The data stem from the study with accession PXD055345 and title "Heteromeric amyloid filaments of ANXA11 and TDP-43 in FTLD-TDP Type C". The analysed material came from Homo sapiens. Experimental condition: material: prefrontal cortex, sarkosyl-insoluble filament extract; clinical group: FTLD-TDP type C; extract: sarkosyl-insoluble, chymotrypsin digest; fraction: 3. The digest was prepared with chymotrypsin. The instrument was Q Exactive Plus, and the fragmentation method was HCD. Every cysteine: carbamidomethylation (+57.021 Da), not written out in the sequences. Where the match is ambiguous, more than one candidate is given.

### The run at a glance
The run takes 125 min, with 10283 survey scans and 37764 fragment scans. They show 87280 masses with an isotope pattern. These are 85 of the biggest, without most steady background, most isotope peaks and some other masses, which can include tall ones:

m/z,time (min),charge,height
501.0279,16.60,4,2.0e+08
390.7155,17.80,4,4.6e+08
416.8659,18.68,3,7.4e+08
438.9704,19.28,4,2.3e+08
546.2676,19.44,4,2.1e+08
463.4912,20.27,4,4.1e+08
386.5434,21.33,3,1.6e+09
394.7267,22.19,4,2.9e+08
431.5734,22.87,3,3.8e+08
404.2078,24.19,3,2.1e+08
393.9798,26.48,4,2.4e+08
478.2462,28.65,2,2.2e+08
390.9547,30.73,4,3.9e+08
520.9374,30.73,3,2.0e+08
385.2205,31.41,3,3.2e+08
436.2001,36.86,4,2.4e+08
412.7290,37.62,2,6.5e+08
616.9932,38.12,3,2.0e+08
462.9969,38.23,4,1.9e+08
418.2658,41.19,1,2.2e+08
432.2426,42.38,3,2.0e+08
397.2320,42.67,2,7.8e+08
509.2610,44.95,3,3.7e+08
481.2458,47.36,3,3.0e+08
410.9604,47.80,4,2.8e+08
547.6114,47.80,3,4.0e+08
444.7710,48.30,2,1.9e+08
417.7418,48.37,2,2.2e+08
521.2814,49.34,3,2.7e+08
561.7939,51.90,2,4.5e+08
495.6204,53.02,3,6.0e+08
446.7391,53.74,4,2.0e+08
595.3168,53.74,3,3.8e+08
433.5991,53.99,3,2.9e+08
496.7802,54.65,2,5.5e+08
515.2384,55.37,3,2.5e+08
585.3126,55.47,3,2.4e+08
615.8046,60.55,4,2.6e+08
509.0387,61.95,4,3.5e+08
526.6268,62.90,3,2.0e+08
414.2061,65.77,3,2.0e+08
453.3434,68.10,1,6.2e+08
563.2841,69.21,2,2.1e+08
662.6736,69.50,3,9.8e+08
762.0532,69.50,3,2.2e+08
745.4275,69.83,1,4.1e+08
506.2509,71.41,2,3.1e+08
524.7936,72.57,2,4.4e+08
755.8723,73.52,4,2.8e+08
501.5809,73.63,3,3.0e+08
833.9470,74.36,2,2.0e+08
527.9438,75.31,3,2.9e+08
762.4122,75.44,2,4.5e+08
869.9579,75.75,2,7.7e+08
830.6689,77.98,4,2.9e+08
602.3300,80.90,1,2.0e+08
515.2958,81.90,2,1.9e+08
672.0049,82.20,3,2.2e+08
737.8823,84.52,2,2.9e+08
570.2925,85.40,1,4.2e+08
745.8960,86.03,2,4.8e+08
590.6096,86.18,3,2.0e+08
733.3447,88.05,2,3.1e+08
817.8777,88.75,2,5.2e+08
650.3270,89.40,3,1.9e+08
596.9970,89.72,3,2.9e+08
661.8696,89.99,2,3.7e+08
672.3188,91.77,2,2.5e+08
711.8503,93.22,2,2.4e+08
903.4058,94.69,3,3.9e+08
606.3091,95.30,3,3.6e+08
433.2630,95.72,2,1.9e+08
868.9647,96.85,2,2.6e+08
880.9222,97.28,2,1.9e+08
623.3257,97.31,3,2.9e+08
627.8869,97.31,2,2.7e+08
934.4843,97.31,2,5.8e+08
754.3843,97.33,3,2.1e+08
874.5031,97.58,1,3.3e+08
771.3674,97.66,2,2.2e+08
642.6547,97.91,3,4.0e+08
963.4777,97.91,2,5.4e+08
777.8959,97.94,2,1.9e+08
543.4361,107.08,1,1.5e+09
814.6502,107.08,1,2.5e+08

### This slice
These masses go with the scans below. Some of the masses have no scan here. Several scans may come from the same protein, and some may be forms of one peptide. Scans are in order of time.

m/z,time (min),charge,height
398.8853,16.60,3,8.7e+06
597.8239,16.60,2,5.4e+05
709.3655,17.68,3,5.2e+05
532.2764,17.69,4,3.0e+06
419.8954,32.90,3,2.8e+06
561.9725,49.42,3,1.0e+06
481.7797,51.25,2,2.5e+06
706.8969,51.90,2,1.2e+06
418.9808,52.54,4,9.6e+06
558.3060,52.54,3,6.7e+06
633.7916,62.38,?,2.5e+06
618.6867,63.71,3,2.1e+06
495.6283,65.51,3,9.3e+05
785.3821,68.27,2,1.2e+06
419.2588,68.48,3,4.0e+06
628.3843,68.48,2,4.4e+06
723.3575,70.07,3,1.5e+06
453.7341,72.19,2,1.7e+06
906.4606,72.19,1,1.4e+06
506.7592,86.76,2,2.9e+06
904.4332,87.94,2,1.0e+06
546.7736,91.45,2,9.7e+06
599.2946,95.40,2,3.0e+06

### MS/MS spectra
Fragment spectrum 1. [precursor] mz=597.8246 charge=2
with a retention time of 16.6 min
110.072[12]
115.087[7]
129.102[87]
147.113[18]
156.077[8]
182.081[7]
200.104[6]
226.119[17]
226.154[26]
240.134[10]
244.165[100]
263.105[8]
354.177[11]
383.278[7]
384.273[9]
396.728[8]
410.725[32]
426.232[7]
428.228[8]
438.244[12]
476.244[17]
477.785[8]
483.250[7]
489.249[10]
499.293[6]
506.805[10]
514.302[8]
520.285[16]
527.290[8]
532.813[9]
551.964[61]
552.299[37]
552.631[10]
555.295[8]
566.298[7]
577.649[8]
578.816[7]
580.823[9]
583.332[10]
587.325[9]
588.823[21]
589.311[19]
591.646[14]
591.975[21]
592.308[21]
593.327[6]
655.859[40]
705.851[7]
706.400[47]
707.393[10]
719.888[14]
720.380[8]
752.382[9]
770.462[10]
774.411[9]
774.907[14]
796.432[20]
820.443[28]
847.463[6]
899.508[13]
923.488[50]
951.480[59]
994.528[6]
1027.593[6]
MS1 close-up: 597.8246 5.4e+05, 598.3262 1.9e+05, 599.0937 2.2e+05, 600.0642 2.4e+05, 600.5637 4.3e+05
Ion assignments: 110.072 (immonium H), 129.102 (y1-H2O+), 147.113 (y1+), 226.154 (y2-H2O+), 244.165 (y2+), 383.278 (b3+), 410.725 (b7++), 476.244 (b8++), 489.249 (y4+), 588.823 (prec-H2O++), 589.311 (prec-NH3++), 706.400 (b6+), 820.443 (b7+), 923.488 (a8+), 951.480 (b8+)
Proposed peptide: LLRHADNMPK
Confidence: 99%
Not ruled out: none close
From: Nck-associated protein 1 (NCKAP1, Q9Y2A7)

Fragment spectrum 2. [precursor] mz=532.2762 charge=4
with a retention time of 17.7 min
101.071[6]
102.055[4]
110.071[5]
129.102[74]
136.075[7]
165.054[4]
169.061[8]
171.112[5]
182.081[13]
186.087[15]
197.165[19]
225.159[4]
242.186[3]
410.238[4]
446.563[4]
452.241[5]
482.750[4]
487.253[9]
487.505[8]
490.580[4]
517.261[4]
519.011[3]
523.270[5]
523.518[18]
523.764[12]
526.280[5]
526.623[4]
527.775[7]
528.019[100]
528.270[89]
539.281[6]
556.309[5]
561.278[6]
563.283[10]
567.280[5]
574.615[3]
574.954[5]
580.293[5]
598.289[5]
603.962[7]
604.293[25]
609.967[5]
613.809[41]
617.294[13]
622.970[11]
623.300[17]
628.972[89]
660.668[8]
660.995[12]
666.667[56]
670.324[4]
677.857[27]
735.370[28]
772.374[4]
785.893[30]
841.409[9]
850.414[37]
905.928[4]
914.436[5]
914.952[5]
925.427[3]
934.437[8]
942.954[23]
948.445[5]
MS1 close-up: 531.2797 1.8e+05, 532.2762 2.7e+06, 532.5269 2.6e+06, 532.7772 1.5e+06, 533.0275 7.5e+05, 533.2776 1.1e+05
Ion assignments: 101.071 (immonium Q), 102.055 (immonium E), 136.075 (immonium Y), 171.112 (IG internal), 182.081 (y1+), 186.087 (GQ internal), 225.159 (b2-NH3+), 242.186 (b2+), 410.238 (b4-NH3+), 452.241 (y11+++), 490.580 (y12+++), 527.775 (prec-H2O++++), 528.019 (prec-NH3++++), 528.270 (prec-NH3++++ isotope), 539.281 (b5-NH3+), 556.309 (b5+), 563.283 (y9++), 567.280 (y14+++), 609.967 (y15+++), 613.809 (y10++), 628.972 (y16+++), 666.667 (y17+++), 677.857 (y11++), 735.370 (y12++), 785.893 (y13++), 841.409 (y14-H2O++), 850.414 (y14++), 905.928 (y15-NH3++), 914.436 (y15++), 914.952 (b16-NH3++), 934.437 (y16-NH3++), 942.954 (y16++)
Proposed peptide: KIGQETDKTTTRNRESVY
Confidence: 99%
Not ruled out: none close
From: Nck-associated protein 1 (NCKAP1, Q9Y2A7)

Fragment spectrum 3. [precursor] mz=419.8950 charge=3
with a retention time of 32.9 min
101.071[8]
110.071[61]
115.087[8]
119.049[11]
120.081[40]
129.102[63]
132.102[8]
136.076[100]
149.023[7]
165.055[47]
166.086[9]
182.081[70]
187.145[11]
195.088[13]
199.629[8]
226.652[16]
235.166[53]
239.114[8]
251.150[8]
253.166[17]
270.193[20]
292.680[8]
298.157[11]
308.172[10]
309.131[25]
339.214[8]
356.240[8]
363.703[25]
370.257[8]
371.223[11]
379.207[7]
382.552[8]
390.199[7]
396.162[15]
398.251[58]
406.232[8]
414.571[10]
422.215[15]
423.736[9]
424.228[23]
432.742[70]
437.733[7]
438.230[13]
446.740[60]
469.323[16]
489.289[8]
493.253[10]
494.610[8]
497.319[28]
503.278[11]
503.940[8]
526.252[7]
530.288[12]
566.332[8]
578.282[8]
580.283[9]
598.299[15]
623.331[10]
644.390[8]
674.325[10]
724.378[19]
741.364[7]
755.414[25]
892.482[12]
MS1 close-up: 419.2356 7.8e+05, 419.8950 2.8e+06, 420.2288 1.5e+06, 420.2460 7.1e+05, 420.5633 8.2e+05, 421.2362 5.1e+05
Ion assignments: 101.071 (immonium Q), 110.071 (immonium H), 136.076 (immonium Y), 182.081 (y1+), 195.088 (GH internal), 199.629 (b3++), 251.150 (HI internal), 253.166 (b2-NH3+), 270.193 (b2+), 292.680 (b5++), 308.172 (GHI internal), 309.131 (NGH internal), 370.257 (a3+), 379.207 (GHIA internal), 396.162 (SNGH internal), 398.251 (b3+), 422.215 (NGHI internal), 437.733 (b8-H2O++), 438.230 (b8-NH3++), 446.740 (b8++), 469.323 (a4+), 497.319 (b4+), 503.278 (b9++), 530.288 (b10-NH3++), 674.325 (y6+), 755.414 (b7+), 892.482 (b8+)
Proposed peptide: LRQVSNGHIAY
Confidence: 99%
Not ruled out: none close
From: Nck-associated protein 1 (NCKAP1, Q9Y2A7)

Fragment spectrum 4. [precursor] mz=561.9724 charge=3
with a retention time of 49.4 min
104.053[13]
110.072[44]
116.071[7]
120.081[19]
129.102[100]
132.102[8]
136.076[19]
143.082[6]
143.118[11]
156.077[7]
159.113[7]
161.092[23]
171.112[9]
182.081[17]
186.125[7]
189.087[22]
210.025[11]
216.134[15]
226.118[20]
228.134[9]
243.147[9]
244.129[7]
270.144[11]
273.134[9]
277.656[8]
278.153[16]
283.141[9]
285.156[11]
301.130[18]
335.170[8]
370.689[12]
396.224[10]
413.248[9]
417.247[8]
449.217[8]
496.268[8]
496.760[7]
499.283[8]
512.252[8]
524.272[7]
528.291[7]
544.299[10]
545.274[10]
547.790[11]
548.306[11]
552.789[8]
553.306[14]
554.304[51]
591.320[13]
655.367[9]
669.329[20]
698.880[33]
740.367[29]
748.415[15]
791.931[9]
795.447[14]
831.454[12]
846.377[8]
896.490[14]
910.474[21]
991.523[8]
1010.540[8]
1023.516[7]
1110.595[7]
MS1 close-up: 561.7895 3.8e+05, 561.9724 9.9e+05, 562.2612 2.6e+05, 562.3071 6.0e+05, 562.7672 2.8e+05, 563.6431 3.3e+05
Ion assignments: 110.072 (immonium H), 132.102 (y1+), 143.118 (LG-CO internal), 161.092 (a2+), 171.112 (LG internal), 189.087 (b2+), 216.134 (SK internal), 270.144 (b3-H2O+), 277.656 (y4++), 335.170 (y5++), 370.689 (y6++), 417.247 (y3+), 499.283 (b11-H2O++), 528.291 (y15+++), 554.304 (y4+), 591.320 (y11++), 655.367 (y12++), 669.329 (y5+), 698.880 (y13++), 740.367 (y6+), 748.415 (y14++), 791.931 (y15++), 831.454 (b9+), 910.474 (y8+), 1110.595 (y10+)
Proposed peptide: TSVSKASLGLADHREL
Confidence: 99%
Not ruled out: none close
From: Nck-associated protein 1 (NCKAP1, Q9Y2A7)

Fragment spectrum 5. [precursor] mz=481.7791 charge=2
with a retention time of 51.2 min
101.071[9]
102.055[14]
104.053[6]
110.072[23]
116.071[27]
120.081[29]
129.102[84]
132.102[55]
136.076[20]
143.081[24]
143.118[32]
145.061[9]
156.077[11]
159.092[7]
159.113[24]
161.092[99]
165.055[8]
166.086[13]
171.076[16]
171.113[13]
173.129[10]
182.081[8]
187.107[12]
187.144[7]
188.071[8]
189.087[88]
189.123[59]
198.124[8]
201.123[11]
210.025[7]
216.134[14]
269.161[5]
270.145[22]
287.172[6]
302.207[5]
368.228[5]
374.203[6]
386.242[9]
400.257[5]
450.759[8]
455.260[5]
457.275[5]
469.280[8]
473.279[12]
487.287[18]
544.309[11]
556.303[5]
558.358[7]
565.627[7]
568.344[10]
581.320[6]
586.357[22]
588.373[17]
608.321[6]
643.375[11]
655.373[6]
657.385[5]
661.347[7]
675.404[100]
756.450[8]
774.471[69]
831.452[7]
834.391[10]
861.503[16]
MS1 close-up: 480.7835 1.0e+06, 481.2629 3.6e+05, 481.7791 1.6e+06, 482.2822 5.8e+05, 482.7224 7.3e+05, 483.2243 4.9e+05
Relative to scan 4, this peptide measures about 721.35 Da lighter. Recurring here: that scan's b2+, b9+ and y1+. Shifted by that mass: scan 4's y8+ to 189.123 (y2+ here).
Ion assignments: 132.102 (y1+), 159.113 (SV-CO internal), 161.092 (a2+), 171.076 (b2-H2O+), 171.113 (y2-H2O+), 173.129 (SL-CO internal), 187.107 (SV internal), 189.087 (b2+), 189.123 (y2+), 198.124 (SK-H2O internal), 201.123 (SL internal), 216.134 (SK internal), 269.161 (SKA-H2O internal), 270.145 (b3-H2O+), 287.172 (SKA internal), 302.207 (y3+), 374.203 (SKAS internal), 386.242 (VSKA internal), 400.257 (KASL internal), 556.303 (b6-H2O+), 588.373 (y6+), 661.347 (b7+), 675.404 (y7+), 774.471 (y8+), 831.452 (b9+), 861.503 (y9+)
Proposed peptide: TSVSKASLGL
Confidence: 99%
Not ruled out: none close
From: Nck-associated protein 1 (NCKAP1, Q9Y2A7)

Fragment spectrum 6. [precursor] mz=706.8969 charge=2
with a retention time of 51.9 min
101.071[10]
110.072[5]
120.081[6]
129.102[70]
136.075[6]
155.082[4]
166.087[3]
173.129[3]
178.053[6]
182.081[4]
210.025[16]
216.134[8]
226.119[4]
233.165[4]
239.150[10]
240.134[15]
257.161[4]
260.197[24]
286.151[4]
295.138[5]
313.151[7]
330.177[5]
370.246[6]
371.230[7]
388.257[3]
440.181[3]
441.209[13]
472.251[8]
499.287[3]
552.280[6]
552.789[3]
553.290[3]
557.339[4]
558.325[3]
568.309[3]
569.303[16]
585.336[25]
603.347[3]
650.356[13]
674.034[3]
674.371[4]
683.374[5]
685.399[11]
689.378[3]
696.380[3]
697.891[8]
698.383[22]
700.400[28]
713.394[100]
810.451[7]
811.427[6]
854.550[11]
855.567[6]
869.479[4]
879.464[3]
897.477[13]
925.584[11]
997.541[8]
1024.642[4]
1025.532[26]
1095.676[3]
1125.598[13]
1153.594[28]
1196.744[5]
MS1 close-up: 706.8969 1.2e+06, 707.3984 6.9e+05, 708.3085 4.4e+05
Ion assignments: 101.071 (immonium Q), 226.119 (QP internal), 257.161 (QK internal), 260.197 (y2+), 286.151 (b2+), 295.138 (QPS-H2O internal), 313.151 (QPS internal), 370.246 (y3-H2O+), 371.230 (y3-NH3+), 388.257 (y3+), 441.209 (QPSQ internal), 472.251 (b4+), 499.287 (y4-NH3+), 557.339 (a5+), 568.309 (b5-NH3+), 569.303 (PSQQK internal), 585.336 (b5+), 603.347 (y5+), 683.374 (y6-NH3+), 685.399 (a6+), 697.891 (prec-H2O++), 698.383 (prec-NH3++), 700.400 (y6+), 713.394 (b6+), 810.451 (b7+), 811.427 (y7-NH3+), 869.479 (a8+), 879.464 (b8-H2O+), 897.477 (b8+), 997.541 (a9+), 1025.532 (b9+), 1125.598 (a10+), 1153.594 (b10+)
Proposed peptide: (ac)-SRSVLQPSQQKL
Confidence: 99%
Not ruled out: none close
From: Nck-associated protein 1 (NCKAP1, Q9Y2A7)

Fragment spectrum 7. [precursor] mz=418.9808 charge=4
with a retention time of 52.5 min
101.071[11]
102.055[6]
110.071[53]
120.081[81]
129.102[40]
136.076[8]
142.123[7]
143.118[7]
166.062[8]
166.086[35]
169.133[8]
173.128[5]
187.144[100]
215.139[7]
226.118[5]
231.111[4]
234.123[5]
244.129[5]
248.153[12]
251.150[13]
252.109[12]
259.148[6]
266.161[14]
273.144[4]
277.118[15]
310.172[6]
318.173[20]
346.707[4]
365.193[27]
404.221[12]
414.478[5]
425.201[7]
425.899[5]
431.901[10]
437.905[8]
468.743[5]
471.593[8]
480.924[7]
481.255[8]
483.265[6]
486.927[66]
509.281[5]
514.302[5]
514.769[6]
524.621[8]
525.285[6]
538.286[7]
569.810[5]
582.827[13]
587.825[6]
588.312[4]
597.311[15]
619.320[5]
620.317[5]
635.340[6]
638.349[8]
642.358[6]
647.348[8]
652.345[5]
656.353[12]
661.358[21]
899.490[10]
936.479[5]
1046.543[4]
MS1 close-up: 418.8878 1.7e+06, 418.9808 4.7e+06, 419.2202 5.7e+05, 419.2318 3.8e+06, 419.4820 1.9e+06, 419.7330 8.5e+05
Ion assignments: 102.055 (immonium E), 110.071 (immonium H), 120.081 (immonium F), 166.086 (y1+), 187.144 (a2+), 215.139 (b2+), 251.150 (IH internal), 266.161 (HK internal), 277.118 (y2-H2O+), 346.707 (y5++), 404.221 (y6++), 414.478 (prec-H2O++++), 468.743 (y7++), 486.927 (y12+++), 524.621 (y13+++), 525.285 (y8++), 597.311 (y10++), 661.358 (y11++), 936.479 (y7+)
Proposed peptide: TIHKGSIEDRLKEF
Confidence: 99%
Not ruled out: none close
From: Nck-associated protein 1 (NCKAP1, Q9Y2A7)

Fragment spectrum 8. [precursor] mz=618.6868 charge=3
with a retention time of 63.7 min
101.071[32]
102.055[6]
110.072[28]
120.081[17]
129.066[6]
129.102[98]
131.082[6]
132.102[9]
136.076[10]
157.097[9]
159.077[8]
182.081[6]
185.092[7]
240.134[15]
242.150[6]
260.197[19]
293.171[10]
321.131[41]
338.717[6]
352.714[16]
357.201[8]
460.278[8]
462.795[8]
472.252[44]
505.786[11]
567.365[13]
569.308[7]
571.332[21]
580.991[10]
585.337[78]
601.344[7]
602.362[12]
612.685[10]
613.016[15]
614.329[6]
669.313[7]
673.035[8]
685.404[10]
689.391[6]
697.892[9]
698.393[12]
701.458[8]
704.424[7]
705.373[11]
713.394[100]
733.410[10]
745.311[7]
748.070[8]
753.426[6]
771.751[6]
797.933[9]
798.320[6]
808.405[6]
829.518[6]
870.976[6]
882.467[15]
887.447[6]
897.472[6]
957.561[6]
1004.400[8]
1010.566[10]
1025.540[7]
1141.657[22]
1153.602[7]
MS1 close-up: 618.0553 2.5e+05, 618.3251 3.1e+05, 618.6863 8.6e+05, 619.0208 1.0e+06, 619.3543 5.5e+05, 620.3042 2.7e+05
Relative to scan 6, this peptide measures about 441.26 Da heavier. Recurring here: that scan's b4+, b5+, b6+, b8+, b9+, b10+ and y2+. Moved by the same mass: that scan's y3+ to 829.518 (y7+ here), y6+ to 1141.657 (y10+ here).
Ion assignments: 101.071 (immonium Q), 102.055 (a1+), 132.102 (y1+), 157.097 (PS-CO internal), 185.092 (PS internal), 242.150 (LQ internal), 260.197 (y2+), 293.171 (b5++), 357.201 (b6++), 460.278 (y4+), 472.252 (b4+), 569.308 (PSQQK internal), 571.332 (y10++), 585.337 (b5+), 612.685 (prec-H2O+++), 613.016 (prec-NH3+++), 685.404 (a6+), 697.892 (b12++), 698.393 (b12++ isotope), 701.458 (y6+), 713.394 (b6+), 733.410 (b13++), 797.933 (b14++), 829.518 (y7+), 897.472 (b8+), 1025.540 (b9+), 1141.657 (y10+), 1153.602 (b10+)
Proposed peptide: (ac)-SRSVLQPSQQKLAEKL
Confidence: 99%
Not ruled out: none close
From: Nck-associated protein 1 (NCKAP1, Q9Y2A7)

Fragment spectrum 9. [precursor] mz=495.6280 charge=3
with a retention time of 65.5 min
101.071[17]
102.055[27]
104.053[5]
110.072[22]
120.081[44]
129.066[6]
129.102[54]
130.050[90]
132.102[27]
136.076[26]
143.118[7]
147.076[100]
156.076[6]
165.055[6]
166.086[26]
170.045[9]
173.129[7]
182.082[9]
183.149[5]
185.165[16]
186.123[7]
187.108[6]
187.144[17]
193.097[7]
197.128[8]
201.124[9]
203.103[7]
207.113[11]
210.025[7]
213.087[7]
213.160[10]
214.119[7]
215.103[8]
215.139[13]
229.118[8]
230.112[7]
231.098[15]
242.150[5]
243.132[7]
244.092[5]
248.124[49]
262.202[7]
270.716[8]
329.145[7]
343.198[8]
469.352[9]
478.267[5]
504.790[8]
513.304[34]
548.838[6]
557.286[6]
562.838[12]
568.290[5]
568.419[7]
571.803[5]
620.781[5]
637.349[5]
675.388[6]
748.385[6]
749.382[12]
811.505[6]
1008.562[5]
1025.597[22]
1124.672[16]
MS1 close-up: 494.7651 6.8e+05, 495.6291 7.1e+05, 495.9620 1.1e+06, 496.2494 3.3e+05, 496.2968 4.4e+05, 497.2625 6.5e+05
Ion assignments: 101.071 (immonium Q), 102.055 (immonium E), 129.066 (y1-H2O+), 129.102 (b2++), 130.050 (y1-NH3+), 147.076 (y1+), 185.165 (LV-CO internal), 186.123 (NV-CO internal), 187.108 (VD-CO internal), 187.144 (LT-CO internal), 197.128 (LT-H2O internal), 201.124 (VE-CO internal), 213.160 (LV internal), 214.119 (NV internal), 215.103 (VD internal), 215.139 (LT internal), 229.118 (VE internal), 230.112 (y2-H2O+), 231.098 (y2-NH3+), 244.092 (EN internal), 248.124 (y2+), 329.145 (NVD internal), 343.198 (y3-H2O+), 469.352 (b4+), 504.790 (b9-NH3++), 513.304 (b9++), 562.838 (b10++), 568.419 (b5+), 811.505 (b7+), 1025.597 (b9+), 1124.672 (b10+)
Proposed peptide: KKLVVENVDVLTQ
Confidence: 99%
Not ruled out: none close
From: Nck-associated protein 1 (NCKAP1, Q9Y2A7)

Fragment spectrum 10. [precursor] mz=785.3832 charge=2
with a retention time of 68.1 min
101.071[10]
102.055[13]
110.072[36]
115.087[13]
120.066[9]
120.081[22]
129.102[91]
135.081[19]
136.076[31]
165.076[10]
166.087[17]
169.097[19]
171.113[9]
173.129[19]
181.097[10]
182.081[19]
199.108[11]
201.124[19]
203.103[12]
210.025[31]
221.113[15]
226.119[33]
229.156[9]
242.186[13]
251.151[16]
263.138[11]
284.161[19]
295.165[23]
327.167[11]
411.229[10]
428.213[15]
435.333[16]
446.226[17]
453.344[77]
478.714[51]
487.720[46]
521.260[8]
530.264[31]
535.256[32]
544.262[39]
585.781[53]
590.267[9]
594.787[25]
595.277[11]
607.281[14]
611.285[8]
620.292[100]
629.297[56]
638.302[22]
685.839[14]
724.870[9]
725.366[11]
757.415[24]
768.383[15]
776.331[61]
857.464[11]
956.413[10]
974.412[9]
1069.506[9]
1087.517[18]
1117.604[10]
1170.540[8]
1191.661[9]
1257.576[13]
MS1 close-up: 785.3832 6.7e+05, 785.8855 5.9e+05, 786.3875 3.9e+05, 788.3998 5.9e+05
Ion assignments: 102.055 (immonium E), 110.072 (immonium H), 136.076 (immonium Y), 171.113 (PT-CO internal), 173.129 (SL-CO internal), 181.097 (PT-H2O internal), 182.081 (y1+), 199.108 (PT internal), 201.124 (SL internal), 251.151 (b2+), 295.165 (y2+), 478.714 (b9-H2O++), 487.720 (b9++), 535.256 (b10-H2O++), 544.262 (b10++), 585.781 (b11-H2O++), 590.267 (b5+), 594.787 (b11++), 629.297 (b12-H2O++), 638.302 (b12++), 685.839 (b13-H2O++), 776.331 (b7+), 1069.506 (b10-H2O+), 1087.517 (b10+), 1257.576 (b12-H2O+)
Proposed peptide: HLDSHGEPTITSLY
Confidence: 99%
Not ruled out: none close
From: Nck-associated protein 1 (NCKAP1, Q9Y2A7)

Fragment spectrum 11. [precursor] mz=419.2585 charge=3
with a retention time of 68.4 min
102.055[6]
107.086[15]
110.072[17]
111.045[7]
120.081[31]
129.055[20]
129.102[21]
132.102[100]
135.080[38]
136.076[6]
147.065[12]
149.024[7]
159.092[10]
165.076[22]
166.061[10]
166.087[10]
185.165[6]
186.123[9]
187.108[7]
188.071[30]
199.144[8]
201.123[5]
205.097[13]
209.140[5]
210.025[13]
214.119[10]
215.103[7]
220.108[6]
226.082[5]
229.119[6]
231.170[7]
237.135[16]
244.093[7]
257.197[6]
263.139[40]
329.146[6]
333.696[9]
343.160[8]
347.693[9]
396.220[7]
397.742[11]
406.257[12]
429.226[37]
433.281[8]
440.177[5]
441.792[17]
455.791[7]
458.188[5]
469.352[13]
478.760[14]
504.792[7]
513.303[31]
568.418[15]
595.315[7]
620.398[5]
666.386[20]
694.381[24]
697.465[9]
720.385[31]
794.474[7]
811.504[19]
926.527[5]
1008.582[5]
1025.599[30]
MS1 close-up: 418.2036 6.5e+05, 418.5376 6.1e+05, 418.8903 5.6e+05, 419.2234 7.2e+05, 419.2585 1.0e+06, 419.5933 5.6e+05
Against scan 9, the neutral mass is about 229.11 Da lighter. The peaks in common include that scan's b2++, b4+, b5+, b7+, b9+ and b9++.
Ion assignments: 102.055 (immonium E), 129.102 (b2++), 132.102 (y1+), 231.170 (y2+), 257.197 (b2+), 329.146 (NVD internal), 343.160 (VEN internal), 397.742 (b7-NH3++), 406.257 (b7++), 455.791 (b8++), 458.188 (ENVD internal), 469.352 (b4+), 504.792 (b9-NH3++), 513.303 (b9++), 568.418 (b5+), 697.465 (b6+), 794.474 (b7-NH3+), 811.504 (b7+), 1008.582 (b9-NH3+), 1025.599 (b9+)
Proposed peptide: KKLVVENVDVL
Confidence: 99%
Not ruled out: none close
From: Nck-associated protein 1 (NCKAP1, Q9Y2A7)

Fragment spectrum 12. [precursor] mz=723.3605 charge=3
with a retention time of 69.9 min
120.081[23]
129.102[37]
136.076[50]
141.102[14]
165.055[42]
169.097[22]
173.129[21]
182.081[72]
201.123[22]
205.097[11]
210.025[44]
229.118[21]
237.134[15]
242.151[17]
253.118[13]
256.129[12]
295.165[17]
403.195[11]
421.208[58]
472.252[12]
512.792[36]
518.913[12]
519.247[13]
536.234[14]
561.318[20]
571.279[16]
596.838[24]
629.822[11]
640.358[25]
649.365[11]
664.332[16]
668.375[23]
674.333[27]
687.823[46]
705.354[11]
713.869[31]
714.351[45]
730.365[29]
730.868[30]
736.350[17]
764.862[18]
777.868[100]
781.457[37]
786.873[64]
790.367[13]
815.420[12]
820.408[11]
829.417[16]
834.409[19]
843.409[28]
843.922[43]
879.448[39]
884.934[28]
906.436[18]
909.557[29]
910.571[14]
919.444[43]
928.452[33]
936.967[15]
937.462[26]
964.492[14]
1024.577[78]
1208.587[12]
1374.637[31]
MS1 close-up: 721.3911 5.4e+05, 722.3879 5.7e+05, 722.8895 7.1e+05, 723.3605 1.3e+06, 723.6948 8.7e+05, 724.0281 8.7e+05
Relative to scan 10, the neutral mass is about 598.31 Da heavier. The peaks in common include that scan's y1+ and y2+. Shifted by that mass, divided by the ion's charge: scan 10's b7+ to 1374.637 (b12+ here), b9++ to 786.873 (b14++ here), b10++ to 843.409 (b15++ here), b12++ to 937.462 (b17++ here).
Ion assignments: 136.076 (immonium Y), 182.081 (y1+), 242.151 (b2+), 295.165 (y2+), 687.823 (b12++), 736.350 (b13++), 777.868 (b14-H2O++), 786.873 (b14++), 834.409 (b15-H2O++), 843.409 (b15++), 884.934 (b16-H2O++), 928.452 (b17-H2O++), 937.462 (b17++), 964.492 (b8+), 1374.637 (b12+)
Proposed peptide: LQQTQHLDSHGEPTITSLY
Confidence: 90%
Not ruled out: none close
From: Nck-associated protein 1 (NCKAP1, Q9Y2A7)

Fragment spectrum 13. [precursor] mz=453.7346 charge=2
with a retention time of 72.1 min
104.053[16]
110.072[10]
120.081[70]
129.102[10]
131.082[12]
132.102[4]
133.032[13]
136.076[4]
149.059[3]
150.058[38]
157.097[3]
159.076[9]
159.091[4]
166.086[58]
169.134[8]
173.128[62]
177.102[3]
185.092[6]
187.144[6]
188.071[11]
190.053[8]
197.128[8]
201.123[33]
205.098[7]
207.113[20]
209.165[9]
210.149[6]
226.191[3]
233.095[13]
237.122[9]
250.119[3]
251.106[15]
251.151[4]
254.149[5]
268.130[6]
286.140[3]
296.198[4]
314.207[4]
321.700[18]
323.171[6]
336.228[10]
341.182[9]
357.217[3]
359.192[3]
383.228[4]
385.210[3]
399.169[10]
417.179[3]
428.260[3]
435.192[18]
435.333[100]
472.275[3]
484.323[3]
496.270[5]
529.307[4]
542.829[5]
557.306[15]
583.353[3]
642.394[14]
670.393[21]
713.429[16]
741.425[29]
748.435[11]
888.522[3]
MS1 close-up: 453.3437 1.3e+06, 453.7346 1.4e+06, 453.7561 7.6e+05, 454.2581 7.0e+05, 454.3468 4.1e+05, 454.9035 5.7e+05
Ion assignments: 104.053 (immonium M), 150.058 (y1+), 173.128 (a2+), 201.123 (b2+), 233.095 (y2-H2O+), 251.106 (y2+), 268.130 (PST-H2O internal), 286.140 (PST internal), 296.198 (b3-H2O+), 314.207 (b3+), 383.228 (b4-H2O+), 417.179 (y4-H2O+), 435.192 (y4+), 472.275 (b5+)
Proposed peptide: SLISAPSTM
Confidence: 99%
Not ruled out: none close
From: Nck-associated protein 1 (NCKAP1, Q9Y2A7)

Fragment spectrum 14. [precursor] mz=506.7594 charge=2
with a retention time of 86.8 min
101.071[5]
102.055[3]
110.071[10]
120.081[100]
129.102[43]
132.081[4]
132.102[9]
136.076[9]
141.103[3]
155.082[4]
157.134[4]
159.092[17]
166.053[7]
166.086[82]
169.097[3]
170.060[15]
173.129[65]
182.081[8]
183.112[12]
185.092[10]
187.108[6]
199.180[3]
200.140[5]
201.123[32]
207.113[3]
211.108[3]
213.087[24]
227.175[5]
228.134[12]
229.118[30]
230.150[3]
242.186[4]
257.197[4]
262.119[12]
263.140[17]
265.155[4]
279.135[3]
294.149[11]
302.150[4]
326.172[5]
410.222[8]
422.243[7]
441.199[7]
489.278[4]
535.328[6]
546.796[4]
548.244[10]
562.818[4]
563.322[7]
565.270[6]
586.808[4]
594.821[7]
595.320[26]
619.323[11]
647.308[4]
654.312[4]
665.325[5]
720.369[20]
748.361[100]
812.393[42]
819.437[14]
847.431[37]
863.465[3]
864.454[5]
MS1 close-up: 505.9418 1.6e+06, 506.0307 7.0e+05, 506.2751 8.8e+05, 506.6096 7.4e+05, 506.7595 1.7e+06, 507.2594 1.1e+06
Ion assignments: 102.055 (immonium E), 120.081 (immonium F), 166.086 (y1+), 173.129 (a2+), 183.112 (b2-H2O+), 201.123 (b2+), 211.108 (EV-H2O internal), 229.118 (EV internal), 265.155 (y2+), 548.244 (FRDE internal), 619.323 (b5+), 647.308 (y5-H2O+), 665.325 (y5+), 720.369 (a6+), 748.361 (b6+), 812.393 (y6+), 819.437 (a7+), 847.431 (b7+)
Proposed peptide: SLFRDEVF
Confidence: 90%
Not ruled out: none close
From: Nck-associated protein 1 (NCKAP1, Q9Y2A7)

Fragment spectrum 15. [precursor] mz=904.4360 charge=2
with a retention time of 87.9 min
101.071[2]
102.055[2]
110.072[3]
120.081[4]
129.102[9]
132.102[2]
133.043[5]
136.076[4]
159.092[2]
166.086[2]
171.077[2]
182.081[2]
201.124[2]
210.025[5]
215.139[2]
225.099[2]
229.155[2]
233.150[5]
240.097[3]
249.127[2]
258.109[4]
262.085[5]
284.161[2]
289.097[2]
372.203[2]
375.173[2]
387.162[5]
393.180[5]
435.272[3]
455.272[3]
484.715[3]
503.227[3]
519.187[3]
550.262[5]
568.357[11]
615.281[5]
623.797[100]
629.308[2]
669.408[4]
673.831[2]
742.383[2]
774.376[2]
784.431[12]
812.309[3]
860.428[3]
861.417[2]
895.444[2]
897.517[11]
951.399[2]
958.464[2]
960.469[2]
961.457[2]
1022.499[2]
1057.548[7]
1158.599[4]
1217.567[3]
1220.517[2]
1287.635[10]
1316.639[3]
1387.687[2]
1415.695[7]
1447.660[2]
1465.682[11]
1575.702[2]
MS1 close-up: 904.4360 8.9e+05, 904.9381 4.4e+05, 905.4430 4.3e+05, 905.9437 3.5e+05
Ion assignments: 101.071 (immonium Q), 102.055 (immonium E), 132.102 (y1+), 133.043 (immonium C(cam)), 215.139 (y2-H2O+), 233.150 (y2+), 375.173 (y3-H2O+), 393.180 (y3+), 455.272 (b4+), 503.227 (y4-H2O+), 519.187 (CTEQ internal), 568.357 (b5+), 669.408 (b6+), 784.431 (b7+), 897.517 (b8+), 1057.548 (b9+), 1158.599 (b10+), 1287.635 (b11+), 1415.695 (b12+)
Proposed peptide: ARNLITDICTEQCTL
Confidence: 99%
Not ruled out: none close
From: Nck-associated protein 1 (NCKAP1, Q9Y2A7)

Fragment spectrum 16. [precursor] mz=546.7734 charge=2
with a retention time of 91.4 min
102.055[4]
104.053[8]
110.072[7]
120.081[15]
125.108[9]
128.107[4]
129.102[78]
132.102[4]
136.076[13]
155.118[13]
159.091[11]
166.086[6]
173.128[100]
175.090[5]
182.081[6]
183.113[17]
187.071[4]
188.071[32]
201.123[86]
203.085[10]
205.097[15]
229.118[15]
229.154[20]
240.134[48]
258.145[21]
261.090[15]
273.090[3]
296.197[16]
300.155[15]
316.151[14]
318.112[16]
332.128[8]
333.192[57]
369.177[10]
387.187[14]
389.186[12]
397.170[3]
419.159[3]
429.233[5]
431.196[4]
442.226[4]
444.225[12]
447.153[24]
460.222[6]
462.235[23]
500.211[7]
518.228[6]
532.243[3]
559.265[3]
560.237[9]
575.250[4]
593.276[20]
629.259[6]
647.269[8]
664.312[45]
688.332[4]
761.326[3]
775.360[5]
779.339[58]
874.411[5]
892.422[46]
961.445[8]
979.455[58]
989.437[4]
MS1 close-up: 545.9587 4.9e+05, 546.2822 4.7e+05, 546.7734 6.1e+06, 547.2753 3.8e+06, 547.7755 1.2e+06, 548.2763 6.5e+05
Ion assignments: 102.055 (immonium E), 104.053 (immonium M), 159.091 (immonium W), 173.128 (a2+), 175.090 (AM-CO internal), 183.113 (b2-H2O+), 187.071 (DA internal), 201.123 (b2+), 203.085 (AM internal), 205.097 (y1+), 229.118 (LD internal), 240.134 (EK-H2O internal), 258.145 (EK internal), 261.090 (ME internal), 296.197 (b3-H2O+), 300.155 (LDA internal), 316.151 (SLD internal), 318.112 (DAM internal), 332.128 (AME internal), 333.192 (y2+), 387.187 (SLDA internal), 389.186 (MEK internal), 429.233 (b4+), 431.196 (LDAM internal), 444.225 (y3-H2O+), 447.153 (DAME internal), 460.222 (AMEK internal), 462.235 (y3+), 593.276 (y4+), 664.312 (y5+), 761.326 (y6-H2O+), 779.339 (y6+), 874.411 (y7-H2O+), 892.422 (y7+), 961.445 (y8-H2O+), 979.455 (y8+)
Proposed peptide: LSLDAMEKW
Confidence: 99%
Not ruled out: none close
From: Nck-associated protein 1 (NCKAP1, Q9Y2A7)

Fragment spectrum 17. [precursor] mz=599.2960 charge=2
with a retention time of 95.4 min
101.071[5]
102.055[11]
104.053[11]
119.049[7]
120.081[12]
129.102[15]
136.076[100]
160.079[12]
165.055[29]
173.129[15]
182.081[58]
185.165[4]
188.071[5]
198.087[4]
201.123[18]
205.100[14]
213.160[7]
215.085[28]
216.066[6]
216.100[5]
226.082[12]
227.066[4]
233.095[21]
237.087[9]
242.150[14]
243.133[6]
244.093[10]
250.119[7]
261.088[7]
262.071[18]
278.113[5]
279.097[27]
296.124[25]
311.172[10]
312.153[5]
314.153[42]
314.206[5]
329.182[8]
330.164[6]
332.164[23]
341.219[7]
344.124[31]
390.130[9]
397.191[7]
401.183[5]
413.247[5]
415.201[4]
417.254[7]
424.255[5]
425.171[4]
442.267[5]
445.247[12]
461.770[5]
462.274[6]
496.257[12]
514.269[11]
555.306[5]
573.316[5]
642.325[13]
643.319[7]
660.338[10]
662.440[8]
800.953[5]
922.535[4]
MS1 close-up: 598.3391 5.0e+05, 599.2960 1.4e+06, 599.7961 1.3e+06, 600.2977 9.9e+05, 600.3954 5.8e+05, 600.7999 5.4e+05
Ion assignments: 101.071 (immonium Q), 102.055 (immonium E), 104.053 (immonium M), 136.076 (immonium Y), 173.129 (TV-CO internal), 182.081 (y1+), 185.165 (VL-CO internal), 198.087 (QS-H2O internal), 201.123 (TV internal), 205.100 (a2+), 213.160 (VL internal), 215.085 (b2-H2O+), 216.100 (QS internal), 226.082 (EN-H2O internal), 233.095 (b2+), 242.150 (LQ internal), 243.133 (IE internal), 244.093 (EN internal), 278.113 (y2-H2O+), 279.097 (y2-NH3+), 296.124 (y2+), 311.172 (LQS-H2O internal), 312.153 (SIE-H2O internal), 314.153 (b3-H2O+), 314.206 (TVL internal), 329.182 (LQS internal), 330.164 (SIE internal), 332.164 (b3+), 341.219 (VLQ internal), 417.254 (a4+), 425.171 (y3+), 442.267 (TVLQ internal), 445.247 (b4+), 642.325 (b6-H2O+), 660.338 (b6+)
Proposed peptide: MTVLQSIENY
Confidence: 99%
Not ruled out: none close
From: Nck-associated protein 1 (NCKAP1, Q9Y2A7)

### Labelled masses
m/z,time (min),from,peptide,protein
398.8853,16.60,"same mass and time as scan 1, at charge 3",LLRHADNMPK,NCKAP1
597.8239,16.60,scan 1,LLRHADNMPK,NCKAP1
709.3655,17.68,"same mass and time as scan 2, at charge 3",KIGQETDKTTTRNRESVY,NCKAP1
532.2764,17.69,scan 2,KIGQETDKTTTRNRESVY,NCKAP1
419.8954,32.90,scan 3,LRQVSNGHIAY,NCKAP1
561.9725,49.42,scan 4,TSVSKASLGLADHREL,NCKAP1
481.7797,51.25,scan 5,TSVSKASLGL,NCKAP1
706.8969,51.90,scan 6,(ac)-SRSVLQPSQQKL,NCKAP1
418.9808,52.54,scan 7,TIHKGSIEDRLKEF,NCKAP1
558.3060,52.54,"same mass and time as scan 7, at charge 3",TIHKGSIEDRLKEF,NCKAP1
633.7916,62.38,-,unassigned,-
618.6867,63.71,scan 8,(ac)-SRSVLQPSQQKLAEKL,NCKAP1
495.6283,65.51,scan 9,KKLVVENVDVLTQ,NCKAP1
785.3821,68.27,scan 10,HLDSHGEPTITSLY,NCKAP1
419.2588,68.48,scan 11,KKLVVENVDVL,NCKAP1
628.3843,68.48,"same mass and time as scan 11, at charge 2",KKLVVENVDVL,NCKAP1
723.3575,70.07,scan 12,LQQTQHLDSHGEPTITSLY,NCKAP1
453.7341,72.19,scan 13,SLISAPSTM,NCKAP1
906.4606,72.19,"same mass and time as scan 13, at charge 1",SLISAPSTM,NCKAP1
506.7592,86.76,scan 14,SLFRDEVF,NCKAP1
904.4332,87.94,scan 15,ARNLITDICTEQCTL,NCKAP1
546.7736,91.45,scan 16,LSLDAMEKW,NCKAP1
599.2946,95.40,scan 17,MTVLQSIENY,NCKAP1

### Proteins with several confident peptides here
- Scans 1, 2, 3, 4, 5, 6, 7, 8, 9, 10, 11, 12, 13, 14, 15, 16 and 17: 17 peptides of Nck-associated protein 1 (NCKAP1, Q9Y2A7). These scans cover residues 2-17, 231-239, 253-261, 294-301, 385-394, 497-512, 610-624, 747-756, 770-788, 797-807, 867-879, 1045-1058 and 1068-1085 of its 1128 residues.